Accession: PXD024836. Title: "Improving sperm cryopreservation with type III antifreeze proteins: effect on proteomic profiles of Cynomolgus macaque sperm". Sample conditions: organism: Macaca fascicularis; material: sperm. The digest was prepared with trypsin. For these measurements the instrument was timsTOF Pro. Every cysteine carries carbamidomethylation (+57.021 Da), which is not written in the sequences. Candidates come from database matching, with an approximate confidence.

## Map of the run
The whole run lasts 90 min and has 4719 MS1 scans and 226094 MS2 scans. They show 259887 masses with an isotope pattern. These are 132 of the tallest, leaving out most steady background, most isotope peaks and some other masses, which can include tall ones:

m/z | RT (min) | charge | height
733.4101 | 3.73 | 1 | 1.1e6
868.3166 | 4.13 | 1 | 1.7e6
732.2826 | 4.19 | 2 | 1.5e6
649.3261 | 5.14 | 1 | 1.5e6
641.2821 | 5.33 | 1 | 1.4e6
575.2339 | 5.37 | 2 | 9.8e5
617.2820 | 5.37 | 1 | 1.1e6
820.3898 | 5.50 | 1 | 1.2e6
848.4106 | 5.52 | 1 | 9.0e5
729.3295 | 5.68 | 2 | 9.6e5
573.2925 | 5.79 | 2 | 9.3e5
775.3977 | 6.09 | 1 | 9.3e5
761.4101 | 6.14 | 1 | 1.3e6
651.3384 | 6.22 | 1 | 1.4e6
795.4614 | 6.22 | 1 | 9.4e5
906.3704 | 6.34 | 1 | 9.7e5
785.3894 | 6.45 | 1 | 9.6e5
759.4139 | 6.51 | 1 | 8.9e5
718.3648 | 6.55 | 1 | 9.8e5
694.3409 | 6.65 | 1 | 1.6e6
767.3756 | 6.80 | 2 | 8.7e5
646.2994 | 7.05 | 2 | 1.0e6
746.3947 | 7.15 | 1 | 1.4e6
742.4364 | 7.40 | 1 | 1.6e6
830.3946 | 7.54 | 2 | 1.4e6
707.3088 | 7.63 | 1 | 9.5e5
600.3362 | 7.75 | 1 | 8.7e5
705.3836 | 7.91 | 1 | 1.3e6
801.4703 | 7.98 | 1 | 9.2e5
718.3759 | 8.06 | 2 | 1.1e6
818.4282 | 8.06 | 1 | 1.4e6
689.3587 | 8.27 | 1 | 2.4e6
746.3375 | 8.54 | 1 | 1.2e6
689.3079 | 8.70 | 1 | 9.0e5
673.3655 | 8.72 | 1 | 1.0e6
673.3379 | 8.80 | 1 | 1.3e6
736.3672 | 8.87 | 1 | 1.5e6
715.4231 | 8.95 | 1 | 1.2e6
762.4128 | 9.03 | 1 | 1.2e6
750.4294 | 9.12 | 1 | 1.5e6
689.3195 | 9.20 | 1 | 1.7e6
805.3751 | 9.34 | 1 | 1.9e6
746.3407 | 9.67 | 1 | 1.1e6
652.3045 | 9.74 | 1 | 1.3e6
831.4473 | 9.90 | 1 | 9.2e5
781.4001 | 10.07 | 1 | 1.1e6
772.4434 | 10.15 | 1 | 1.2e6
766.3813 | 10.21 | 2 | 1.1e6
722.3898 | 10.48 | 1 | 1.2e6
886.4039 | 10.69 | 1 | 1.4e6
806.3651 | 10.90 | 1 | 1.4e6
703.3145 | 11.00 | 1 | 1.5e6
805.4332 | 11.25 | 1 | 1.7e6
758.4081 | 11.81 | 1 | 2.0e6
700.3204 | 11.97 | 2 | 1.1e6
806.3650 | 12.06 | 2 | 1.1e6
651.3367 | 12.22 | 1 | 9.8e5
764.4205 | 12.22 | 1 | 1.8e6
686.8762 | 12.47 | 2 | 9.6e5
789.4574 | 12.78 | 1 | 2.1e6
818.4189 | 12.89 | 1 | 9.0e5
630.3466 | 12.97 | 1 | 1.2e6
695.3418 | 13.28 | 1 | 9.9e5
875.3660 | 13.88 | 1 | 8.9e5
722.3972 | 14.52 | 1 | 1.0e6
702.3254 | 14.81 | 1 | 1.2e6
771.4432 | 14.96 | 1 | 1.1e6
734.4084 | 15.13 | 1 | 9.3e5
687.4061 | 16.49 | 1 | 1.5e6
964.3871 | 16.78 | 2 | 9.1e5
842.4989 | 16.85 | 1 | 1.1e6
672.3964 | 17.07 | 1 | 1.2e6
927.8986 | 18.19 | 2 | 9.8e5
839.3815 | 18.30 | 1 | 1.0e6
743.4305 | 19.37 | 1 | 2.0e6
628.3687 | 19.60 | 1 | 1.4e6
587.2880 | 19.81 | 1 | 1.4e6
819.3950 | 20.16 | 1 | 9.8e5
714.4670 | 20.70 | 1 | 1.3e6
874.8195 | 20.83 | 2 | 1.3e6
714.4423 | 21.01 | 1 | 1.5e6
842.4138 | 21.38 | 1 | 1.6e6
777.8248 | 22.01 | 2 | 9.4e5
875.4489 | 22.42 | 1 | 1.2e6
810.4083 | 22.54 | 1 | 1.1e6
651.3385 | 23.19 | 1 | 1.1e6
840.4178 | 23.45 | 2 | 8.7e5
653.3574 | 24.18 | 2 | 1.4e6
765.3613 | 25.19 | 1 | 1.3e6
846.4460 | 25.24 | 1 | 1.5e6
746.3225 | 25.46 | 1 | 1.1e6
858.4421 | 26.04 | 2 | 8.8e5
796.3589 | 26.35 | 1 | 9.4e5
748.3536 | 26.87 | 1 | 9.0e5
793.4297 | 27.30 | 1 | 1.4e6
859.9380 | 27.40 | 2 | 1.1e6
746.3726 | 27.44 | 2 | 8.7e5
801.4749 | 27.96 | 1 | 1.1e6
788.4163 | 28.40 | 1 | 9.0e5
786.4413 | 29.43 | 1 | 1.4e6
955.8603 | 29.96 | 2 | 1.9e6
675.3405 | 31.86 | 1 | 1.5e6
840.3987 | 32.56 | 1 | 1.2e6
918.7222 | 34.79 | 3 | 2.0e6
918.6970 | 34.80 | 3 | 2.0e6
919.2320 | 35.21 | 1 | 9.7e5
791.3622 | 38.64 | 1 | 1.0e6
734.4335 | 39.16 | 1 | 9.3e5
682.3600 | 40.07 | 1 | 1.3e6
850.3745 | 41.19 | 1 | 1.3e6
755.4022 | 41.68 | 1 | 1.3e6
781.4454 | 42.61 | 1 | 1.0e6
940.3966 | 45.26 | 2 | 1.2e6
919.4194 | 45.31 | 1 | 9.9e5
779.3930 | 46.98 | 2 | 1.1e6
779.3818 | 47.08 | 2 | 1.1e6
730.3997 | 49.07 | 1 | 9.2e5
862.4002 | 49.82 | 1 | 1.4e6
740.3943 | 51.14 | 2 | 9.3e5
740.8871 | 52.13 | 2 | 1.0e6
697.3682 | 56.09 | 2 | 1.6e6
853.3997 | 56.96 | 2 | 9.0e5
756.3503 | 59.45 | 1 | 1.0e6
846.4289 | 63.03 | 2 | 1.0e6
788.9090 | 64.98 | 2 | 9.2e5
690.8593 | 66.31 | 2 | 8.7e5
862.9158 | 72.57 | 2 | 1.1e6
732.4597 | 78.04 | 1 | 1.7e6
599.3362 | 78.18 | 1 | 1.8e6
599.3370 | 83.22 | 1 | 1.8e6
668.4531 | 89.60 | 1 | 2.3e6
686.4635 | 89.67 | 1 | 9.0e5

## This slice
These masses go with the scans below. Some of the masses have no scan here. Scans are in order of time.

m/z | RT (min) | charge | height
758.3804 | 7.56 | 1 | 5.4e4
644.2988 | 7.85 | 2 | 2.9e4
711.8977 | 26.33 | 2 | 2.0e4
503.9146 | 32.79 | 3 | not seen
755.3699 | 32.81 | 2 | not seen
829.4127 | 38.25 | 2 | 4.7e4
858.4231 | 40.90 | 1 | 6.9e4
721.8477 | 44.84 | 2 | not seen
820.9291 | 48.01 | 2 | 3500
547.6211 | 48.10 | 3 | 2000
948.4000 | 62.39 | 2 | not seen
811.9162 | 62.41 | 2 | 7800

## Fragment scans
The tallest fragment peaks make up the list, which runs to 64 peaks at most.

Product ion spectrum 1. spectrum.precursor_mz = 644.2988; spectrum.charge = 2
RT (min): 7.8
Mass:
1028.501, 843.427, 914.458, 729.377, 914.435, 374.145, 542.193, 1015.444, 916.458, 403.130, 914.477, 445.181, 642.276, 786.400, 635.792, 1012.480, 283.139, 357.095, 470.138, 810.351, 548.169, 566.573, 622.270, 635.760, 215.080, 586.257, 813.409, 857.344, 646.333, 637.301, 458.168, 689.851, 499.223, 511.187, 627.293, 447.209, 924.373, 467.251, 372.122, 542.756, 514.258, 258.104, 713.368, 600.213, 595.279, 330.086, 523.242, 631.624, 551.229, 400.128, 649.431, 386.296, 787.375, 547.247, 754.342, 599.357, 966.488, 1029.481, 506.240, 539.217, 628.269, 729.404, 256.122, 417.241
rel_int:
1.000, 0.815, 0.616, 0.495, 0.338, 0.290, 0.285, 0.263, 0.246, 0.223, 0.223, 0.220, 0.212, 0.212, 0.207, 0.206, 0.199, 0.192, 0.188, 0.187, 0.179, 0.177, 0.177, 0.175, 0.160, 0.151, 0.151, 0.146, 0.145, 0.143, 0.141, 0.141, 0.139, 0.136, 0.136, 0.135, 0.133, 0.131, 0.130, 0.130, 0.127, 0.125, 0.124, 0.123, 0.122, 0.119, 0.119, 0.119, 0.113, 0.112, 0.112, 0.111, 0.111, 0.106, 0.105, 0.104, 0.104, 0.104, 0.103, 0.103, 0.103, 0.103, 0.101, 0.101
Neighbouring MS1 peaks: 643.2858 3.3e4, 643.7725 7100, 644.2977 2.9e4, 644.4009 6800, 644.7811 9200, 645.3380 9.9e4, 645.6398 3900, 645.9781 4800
Proposed sequence: VCNAGGPTNLER
Confidence: 0.99
Matched peaks: y(3) at 417.24, y(6) at 729.38, y(7) at 786.40, y(8) at 843.43, y(9) at 914.46, y(10) at 1028.50, b(3) at 374.15, b(4) at 445.18, y(4)-NH3 at 514.26, y(10)-NH3^2 at 506.24, y(11)-NH3^2 at 586.26, b(6)-NH3 at 542.19, precursor-NH3^2 at 635.79, AGGP internal at 283.14

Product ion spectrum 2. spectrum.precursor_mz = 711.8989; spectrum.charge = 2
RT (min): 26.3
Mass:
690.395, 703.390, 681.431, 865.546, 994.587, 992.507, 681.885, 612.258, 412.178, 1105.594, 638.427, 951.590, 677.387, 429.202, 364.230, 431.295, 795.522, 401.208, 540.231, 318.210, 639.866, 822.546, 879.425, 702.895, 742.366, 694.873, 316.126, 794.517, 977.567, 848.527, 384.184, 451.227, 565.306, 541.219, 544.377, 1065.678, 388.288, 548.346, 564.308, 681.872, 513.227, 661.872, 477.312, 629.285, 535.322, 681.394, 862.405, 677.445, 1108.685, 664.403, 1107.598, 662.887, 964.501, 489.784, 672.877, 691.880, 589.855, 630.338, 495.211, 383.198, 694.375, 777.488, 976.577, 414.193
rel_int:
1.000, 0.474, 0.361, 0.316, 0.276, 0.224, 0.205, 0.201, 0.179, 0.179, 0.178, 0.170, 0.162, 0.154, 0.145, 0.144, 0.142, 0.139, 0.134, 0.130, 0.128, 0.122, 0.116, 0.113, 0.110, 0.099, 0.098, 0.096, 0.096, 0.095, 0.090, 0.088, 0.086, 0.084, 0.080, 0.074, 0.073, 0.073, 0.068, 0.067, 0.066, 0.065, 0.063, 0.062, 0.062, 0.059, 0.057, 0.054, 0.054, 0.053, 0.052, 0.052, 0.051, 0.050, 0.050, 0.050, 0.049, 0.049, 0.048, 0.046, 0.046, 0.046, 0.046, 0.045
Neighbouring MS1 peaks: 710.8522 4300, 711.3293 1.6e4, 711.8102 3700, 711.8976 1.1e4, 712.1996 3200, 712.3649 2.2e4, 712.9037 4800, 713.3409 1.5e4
Proposed sequence: GSGNLEAIHIIK[Carbamyl]K
Confidence: 0.85
Matched peaks: y(2) at 318.21, y(3) at 431.30, y(4) at 544.38, y(5) at 681.43, y(6) at 794.52, y(7) at 865.55, y(8) at 994.59, y(11)^2 at 639.87, b(4) at 316.13, b(5) at 429.20, b(7) at 629.29, b(8) at 742.37, b(9) at 879.43, b(10) at 992.51, b(11) at 1105.59, y(5)-NH3 at 664.40, y(6)-NH3 at 777.49, y(7)-NH3 at 848.53, y(8)-H2O at 976.58, y(8)-NH3 at 977.57, b(5)-NH3 at 412.18, b(6)-H2O at 540.23, b(6)-NH3 at 541.22, b(7)-NH3 at 612.26, b(9)-NH3 at 862.41, b(12)-NH3^2 at 630.34, a(5) at 401.21, precursor-H2O^2 at 702.90, precursor-NH3^2 at 703.39, IHI internal at 364.23, GNLE internal at 414.19, EAIH internal at 451.23, IHII internal at 477.31

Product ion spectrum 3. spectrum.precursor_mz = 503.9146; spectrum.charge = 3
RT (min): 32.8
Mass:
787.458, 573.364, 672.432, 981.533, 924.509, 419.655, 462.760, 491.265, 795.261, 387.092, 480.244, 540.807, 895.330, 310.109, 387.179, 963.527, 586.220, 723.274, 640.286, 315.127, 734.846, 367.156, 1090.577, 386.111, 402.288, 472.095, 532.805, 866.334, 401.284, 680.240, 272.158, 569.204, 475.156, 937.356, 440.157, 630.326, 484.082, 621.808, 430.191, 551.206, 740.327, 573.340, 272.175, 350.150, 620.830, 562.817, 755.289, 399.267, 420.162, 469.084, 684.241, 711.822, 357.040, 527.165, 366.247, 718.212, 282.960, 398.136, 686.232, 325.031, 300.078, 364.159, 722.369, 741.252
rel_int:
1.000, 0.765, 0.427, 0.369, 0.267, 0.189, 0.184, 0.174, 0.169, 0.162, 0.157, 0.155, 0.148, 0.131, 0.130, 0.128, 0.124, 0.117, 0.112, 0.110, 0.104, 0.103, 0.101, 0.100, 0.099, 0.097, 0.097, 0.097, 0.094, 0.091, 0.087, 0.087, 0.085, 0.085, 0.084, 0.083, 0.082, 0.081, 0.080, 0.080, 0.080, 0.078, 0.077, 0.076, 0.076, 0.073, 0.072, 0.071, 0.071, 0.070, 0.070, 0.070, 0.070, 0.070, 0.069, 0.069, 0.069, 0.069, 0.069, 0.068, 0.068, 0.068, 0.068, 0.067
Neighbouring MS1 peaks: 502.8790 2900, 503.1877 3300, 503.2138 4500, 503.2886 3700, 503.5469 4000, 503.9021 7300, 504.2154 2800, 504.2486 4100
Proposed sequence: AT[Dehydrated]DCVGHDVATLLR
Confidence: 0.55
Other possibilities: ATD[Dehydrated]CVGHDVATLLR [0.35]
The fragments leave the site open.
Matched peaks (first sequence): y(3) at 401.28, y(5) at 573.36, y(6) at 672.43, y(7) at 787.46, y(8) at 924.51, y(8)^2 at 462.76, y(9) at 981.53, y(9)^2 at 491.27, y(10)^2 at 540.81, b(6) at 586.22, b(7) at 723.27, b(8)^2 at 419.66, b(9) at 937.36, y(9)-H2O at 963.53, VAT internal at 272.16, GHD internal at 310.11, DVAT internal at 387.18

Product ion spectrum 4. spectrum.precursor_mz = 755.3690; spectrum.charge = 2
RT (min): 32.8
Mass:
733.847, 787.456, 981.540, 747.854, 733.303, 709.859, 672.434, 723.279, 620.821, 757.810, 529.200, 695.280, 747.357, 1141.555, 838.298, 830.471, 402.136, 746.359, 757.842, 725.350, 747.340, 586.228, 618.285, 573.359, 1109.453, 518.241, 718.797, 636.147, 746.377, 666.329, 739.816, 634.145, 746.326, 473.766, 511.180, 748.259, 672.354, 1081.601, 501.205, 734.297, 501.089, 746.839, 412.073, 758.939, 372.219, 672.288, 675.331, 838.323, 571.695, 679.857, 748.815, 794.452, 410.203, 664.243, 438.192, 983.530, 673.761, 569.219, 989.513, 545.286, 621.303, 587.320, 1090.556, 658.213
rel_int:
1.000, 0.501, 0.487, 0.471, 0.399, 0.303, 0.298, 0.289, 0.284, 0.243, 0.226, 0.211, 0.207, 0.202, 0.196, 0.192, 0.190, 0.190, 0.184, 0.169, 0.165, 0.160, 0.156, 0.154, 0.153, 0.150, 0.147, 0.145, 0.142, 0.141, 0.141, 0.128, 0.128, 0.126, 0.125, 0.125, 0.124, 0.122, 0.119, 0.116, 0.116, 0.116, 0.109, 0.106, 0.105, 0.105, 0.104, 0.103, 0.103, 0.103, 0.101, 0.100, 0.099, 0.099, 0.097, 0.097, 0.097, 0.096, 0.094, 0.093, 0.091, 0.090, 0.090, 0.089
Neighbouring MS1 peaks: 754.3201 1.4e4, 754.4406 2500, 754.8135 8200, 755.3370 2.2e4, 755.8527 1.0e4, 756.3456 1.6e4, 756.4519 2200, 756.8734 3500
Proposed sequence: AT[Dehydrated]DCVGHDVATLLR
Confidence: 0.25
Other possibilities: ATD[Dehydrated]CVGHDVATLLR [0.15]
The fragments leave the site open.
Matched peaks (first sequence): y(5) at 573.36, y(6) at 672.43, y(7) at 787.46, y(9) at 981.54, y(11)^2 at 620.82, b(5) at 529.20, b(6) at 586.23, b(7) at 723.28, b(8) at 838.32, b(11) at 1109.45, a(5) at 501.21, precursor-H2O^2 at 746.38

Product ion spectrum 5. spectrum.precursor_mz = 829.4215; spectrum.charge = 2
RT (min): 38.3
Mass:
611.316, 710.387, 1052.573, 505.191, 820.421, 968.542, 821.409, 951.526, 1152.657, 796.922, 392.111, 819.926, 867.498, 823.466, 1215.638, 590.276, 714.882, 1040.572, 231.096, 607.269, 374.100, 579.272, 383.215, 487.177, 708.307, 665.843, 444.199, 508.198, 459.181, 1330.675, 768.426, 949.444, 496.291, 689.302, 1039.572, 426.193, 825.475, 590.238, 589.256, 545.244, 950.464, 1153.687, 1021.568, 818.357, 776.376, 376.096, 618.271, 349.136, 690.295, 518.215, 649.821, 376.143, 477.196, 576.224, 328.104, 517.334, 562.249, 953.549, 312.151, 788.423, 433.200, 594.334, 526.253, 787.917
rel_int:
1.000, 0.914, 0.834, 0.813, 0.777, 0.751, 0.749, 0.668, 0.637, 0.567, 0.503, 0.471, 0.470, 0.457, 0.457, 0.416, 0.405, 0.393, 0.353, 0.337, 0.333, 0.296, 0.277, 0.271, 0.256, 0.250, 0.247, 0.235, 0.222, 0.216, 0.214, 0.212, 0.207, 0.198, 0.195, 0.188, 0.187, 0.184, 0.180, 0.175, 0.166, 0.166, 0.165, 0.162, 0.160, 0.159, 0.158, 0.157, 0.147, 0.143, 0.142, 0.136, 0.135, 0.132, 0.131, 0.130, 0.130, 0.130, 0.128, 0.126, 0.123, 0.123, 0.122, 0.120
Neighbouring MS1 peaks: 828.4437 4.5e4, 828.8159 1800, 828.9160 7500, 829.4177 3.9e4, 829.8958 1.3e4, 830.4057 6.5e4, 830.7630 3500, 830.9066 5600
Proposed sequence: EM[Oxidation]DILATVNHGSIIK picked at isotope +1
Confidence: 0.90
Matched peaks: y(5) at 517.33, y(7) at 768.43, y(8) at 867.50, y(9) at 968.54, y(10) at 1039.57, y(11) at 1152.66, b(3) at 392.11, b(4) at 505.19, b(5) at 618.27, b(6) at 689.30, y(9)-NH3 at 951.53, y(10)-H2O at 1021.57, b(3)-H2O at 374.10, b(4)-H2O at 487.18, b(10)-NH3^2 at 562.25, b(11)-H2O^2 at 590.28, a(4) at 477.20, precursor-CH4SO^2 at 796.92, precursor-H2O^2 at 819.93, precursor-NH3^2 at 820.42, y(10) isotope at 1040.57

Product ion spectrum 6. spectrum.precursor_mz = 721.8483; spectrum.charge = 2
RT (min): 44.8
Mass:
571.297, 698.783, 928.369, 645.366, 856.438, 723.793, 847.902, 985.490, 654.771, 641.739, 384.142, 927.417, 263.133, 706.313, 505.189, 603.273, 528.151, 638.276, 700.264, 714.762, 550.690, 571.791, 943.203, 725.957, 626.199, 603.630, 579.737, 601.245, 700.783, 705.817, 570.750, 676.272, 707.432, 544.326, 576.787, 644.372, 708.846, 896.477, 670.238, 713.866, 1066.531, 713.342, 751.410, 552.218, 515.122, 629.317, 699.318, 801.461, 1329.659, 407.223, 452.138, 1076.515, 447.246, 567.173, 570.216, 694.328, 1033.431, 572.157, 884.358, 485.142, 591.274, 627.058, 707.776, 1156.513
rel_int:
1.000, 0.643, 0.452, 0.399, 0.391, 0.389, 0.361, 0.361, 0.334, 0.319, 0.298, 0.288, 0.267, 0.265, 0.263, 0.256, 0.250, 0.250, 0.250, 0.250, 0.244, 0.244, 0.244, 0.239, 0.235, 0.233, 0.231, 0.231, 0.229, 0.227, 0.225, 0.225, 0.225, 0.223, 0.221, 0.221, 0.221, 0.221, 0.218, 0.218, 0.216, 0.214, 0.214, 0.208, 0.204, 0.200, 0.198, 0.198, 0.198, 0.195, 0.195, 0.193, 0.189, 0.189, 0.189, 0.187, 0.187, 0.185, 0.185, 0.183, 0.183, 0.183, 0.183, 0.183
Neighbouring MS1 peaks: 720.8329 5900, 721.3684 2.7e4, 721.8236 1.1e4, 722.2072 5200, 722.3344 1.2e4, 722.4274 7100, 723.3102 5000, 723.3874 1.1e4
Proposed sequence: WDREPDELNIR
Confidence: 0.99
Matched peaks: y(5) at 644.37, y(7) at 856.44, y(8) at 985.49, y(9)^2 at 571.30, b(7) at 928.37, b(4)-NH3 at 570.22, precursor-NH3^2 at 713.34

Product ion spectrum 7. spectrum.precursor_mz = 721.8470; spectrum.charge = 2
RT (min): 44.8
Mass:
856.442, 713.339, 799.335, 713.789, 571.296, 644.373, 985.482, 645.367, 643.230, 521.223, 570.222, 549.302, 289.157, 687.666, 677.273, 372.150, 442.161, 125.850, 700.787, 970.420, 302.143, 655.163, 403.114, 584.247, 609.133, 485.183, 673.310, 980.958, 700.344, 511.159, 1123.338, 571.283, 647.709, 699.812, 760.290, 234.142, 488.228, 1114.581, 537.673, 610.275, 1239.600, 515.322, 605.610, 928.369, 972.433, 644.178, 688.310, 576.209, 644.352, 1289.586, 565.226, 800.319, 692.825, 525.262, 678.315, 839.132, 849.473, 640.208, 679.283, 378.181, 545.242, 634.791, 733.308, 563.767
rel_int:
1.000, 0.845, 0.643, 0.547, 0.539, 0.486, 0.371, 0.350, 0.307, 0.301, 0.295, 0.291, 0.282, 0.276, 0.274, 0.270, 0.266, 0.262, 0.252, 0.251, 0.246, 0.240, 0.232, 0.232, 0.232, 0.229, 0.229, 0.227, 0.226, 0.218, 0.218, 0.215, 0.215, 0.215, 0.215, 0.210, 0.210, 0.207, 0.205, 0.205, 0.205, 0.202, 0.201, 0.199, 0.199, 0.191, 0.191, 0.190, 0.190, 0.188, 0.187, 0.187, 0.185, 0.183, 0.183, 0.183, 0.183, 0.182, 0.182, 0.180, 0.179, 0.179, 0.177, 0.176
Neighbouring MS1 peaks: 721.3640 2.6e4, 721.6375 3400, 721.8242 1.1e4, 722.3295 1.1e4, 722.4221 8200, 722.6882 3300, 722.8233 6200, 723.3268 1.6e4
Same precursor as scan 6 and at about the same time. The peaks in common include that scan's b(7), y(5), y(7), y(8) and y(9)^2.
Proposed sequence: WDREPDELNIR
Confidence: 0.99
Matched peaks: y(4) at 515.32, y(5) at 644.37, y(7) at 856.44, y(8) at 985.48, y(9)^2 at 571.30, b(6) at 799.34, b(7) at 928.37, b(8)^2 at 521.22, b(10)^2 at 634.79, b(4)-NH3 at 570.22, precursor-NH3^2 at 713.34

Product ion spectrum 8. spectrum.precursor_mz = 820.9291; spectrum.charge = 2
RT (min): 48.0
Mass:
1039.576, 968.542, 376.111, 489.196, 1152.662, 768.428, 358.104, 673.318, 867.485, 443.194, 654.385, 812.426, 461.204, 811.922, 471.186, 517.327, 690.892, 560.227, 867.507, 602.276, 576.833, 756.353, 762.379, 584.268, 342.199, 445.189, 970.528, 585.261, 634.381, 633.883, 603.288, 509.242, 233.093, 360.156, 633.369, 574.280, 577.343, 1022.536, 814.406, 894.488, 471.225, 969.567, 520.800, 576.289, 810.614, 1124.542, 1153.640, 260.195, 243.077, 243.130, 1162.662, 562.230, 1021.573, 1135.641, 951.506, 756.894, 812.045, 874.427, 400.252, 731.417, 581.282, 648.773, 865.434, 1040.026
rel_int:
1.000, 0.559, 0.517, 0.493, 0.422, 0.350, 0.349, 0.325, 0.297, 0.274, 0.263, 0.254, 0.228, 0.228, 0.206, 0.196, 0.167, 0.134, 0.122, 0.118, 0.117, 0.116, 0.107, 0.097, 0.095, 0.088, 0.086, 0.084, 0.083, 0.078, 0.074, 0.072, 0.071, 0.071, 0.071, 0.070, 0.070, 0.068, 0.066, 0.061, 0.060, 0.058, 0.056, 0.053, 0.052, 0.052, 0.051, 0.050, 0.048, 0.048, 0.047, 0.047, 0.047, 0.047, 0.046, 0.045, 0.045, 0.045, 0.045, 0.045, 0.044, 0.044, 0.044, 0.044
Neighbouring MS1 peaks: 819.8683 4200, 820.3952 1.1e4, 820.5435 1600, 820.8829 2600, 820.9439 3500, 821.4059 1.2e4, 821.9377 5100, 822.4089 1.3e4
Proposed sequence: EMDILATVNHGSIIK
Confidence: 0.99
Matched peaks: y(2) at 260.20, y(5) at 517.33, y(6) at 654.39, y(7) at 768.43, y(8) at 867.51, y(9) at 968.54, y(10) at 1039.58, y(11) at 1152.66, y(11)^2 at 576.83, y(12)^2 at 633.37, y(13)^2 at 690.89, b(3) at 376.11, b(4) at 489.20, b(5) at 602.28, b(6) at 673.32, b(10) at 1124.54, y(9)-NH3 at 951.51, y(10)-H2O at 1021.57, y(10)-NH3 at 1022.54, y(11)-NH3 at 1135.64, b(2)-H2O at 243.08, b(3)-H2O at 358.10, b(4)-H2O at 471.19, b(5)-H2O at 584.27, b(7)-H2O at 756.35, a(2) at 233.09, a(4) at 461.20, precursor-H2O^2 at 811.92, precursor-NH3^2 at 812.43, DIL internal at 342.20, MDI internal at 360.16

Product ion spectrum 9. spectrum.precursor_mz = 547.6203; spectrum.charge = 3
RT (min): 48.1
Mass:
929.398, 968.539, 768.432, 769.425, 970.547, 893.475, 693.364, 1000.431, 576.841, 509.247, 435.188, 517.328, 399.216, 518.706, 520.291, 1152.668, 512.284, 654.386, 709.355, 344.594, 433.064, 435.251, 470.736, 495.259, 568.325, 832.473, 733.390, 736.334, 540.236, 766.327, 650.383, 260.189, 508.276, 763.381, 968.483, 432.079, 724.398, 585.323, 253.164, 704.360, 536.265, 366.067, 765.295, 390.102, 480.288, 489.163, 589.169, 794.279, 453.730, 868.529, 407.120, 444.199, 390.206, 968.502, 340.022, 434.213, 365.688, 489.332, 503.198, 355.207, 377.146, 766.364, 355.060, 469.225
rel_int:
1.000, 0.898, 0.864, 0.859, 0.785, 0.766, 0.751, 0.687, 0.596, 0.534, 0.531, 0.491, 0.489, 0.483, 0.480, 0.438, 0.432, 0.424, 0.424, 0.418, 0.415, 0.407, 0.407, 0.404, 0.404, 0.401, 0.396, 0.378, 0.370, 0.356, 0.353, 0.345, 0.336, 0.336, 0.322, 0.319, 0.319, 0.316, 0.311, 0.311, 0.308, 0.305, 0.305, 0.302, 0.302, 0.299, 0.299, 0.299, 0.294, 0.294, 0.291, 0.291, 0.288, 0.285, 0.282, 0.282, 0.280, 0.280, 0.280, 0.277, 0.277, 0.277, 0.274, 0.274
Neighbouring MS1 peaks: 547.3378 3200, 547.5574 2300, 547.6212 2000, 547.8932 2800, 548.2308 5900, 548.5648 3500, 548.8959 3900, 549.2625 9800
Same neutral mass as scan 8, in a different charge state and at about the same time. Shared peaks include scan 8's y(2), y(5), y(6), y(7), y(9), y(11) and y(11)^2.
Proposed sequence: EMDILATVNHGSIIK
Confidence: 0.90
Matched peaks: y(2) at 260.19, y(5) at 517.33, y(6) at 654.39, y(7) at 768.43, y(9) at 968.54, y(10)^2 at 520.29, y(11) at 1152.67, y(11)^2 at 576.84, y(11)-NH3^2 at 568.33

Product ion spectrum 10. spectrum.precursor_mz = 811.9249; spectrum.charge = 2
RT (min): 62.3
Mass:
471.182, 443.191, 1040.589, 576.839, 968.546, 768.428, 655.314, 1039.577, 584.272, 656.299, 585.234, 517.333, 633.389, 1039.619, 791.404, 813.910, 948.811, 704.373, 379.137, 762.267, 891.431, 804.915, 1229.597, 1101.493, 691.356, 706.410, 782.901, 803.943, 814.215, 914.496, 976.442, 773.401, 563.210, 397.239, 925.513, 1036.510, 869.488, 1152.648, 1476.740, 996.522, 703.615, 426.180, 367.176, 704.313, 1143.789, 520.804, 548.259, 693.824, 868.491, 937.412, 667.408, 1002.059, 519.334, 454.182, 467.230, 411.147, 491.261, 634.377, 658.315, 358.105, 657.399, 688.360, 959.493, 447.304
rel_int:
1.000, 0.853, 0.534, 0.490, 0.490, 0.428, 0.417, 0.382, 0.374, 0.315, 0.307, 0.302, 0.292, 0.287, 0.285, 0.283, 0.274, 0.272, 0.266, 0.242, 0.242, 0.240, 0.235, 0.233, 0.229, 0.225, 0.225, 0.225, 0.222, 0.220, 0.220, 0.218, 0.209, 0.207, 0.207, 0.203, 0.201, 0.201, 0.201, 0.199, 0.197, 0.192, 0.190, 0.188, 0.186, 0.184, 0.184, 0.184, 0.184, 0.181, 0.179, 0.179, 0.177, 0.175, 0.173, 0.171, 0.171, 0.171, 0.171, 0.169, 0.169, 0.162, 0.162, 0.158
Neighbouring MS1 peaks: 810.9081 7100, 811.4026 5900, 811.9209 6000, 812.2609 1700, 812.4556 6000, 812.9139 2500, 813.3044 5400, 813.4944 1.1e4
Relative to scan 9, the neutral mass is about 18.00 Da lighter. Recurring here: scan 9's y(5), y(7), y(9) and y(11)^2.
Proposed sequence: [Glu->pyro-Glu]-EMDILATVNHGSIIK
Confidence: 0.75
Matched peaks: y(5) at 517.33, y(7) at 768.43, y(9) at 968.55, y(10) at 1039.58, y(11)^2 at 576.84, y(12)^2 at 633.39, b(3) at 358.11, b(4) at 471.18, b(5) at 584.27, b(6) at 655.31, b(14) at 1476.74, a(4) at 443.19

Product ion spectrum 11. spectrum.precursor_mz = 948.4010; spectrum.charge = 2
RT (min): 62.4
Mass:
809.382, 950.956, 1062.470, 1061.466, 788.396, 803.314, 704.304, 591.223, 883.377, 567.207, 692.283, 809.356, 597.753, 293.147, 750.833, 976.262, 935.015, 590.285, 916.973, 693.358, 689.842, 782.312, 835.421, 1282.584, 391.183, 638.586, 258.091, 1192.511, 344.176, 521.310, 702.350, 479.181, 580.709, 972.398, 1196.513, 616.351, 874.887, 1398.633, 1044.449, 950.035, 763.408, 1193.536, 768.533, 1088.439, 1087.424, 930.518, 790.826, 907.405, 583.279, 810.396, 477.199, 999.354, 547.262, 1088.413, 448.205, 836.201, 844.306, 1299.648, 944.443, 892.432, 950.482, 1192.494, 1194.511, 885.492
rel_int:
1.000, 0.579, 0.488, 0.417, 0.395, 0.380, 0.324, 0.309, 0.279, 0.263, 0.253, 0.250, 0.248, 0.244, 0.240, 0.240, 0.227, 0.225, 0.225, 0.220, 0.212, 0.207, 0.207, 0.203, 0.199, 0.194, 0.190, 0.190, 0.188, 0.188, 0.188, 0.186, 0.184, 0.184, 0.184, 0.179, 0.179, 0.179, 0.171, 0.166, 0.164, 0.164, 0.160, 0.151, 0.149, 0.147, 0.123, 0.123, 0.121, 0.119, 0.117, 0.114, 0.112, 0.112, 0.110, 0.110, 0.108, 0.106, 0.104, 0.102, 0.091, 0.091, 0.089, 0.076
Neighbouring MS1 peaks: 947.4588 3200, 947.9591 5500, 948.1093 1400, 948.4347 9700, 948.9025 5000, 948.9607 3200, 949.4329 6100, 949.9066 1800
Proposed sequence: MALCDLMHDPECIYK
Confidence: 0.99
Matched peaks: y(4) at 583.28, y(6) at 809.38, y(8) at 1061.47, y(9) at 1192.51, y(12)^2 at 790.83, b(5) at 591.22, b(6) at 704.30, b(8) at 972.40, b(9) at 1087.42, y(2)-NH3 at 293.15, y(8)-NH3 at 1044.45, y(12)-NH3^2 at 782.31, y(8) isotope at 1062.47

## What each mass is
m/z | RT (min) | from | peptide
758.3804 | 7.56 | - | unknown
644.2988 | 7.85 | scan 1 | VCNAGGPTNLER
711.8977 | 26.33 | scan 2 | GSGNLEAIHIIK[Carbamyl]K
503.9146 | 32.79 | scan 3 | AT[Dehydrated]DCVGHDVATLLR (site uncertain)
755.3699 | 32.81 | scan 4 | AT[Dehydrated]DCVGHDVATLLR (only a guess)
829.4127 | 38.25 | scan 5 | EM[Oxidation]DILATVNHGSIIK picked at isotope +1
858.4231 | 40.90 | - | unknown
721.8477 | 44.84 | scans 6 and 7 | WDREPDELNIR
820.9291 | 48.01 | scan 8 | EMDILATVNHGSIIK
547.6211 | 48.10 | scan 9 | EMDILATVNHGSIIK
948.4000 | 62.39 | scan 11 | MALCDLMHDPECIYK
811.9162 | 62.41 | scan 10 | [Glu->pyro-Glu]-EMDILATVNHGSIIK (uncertain)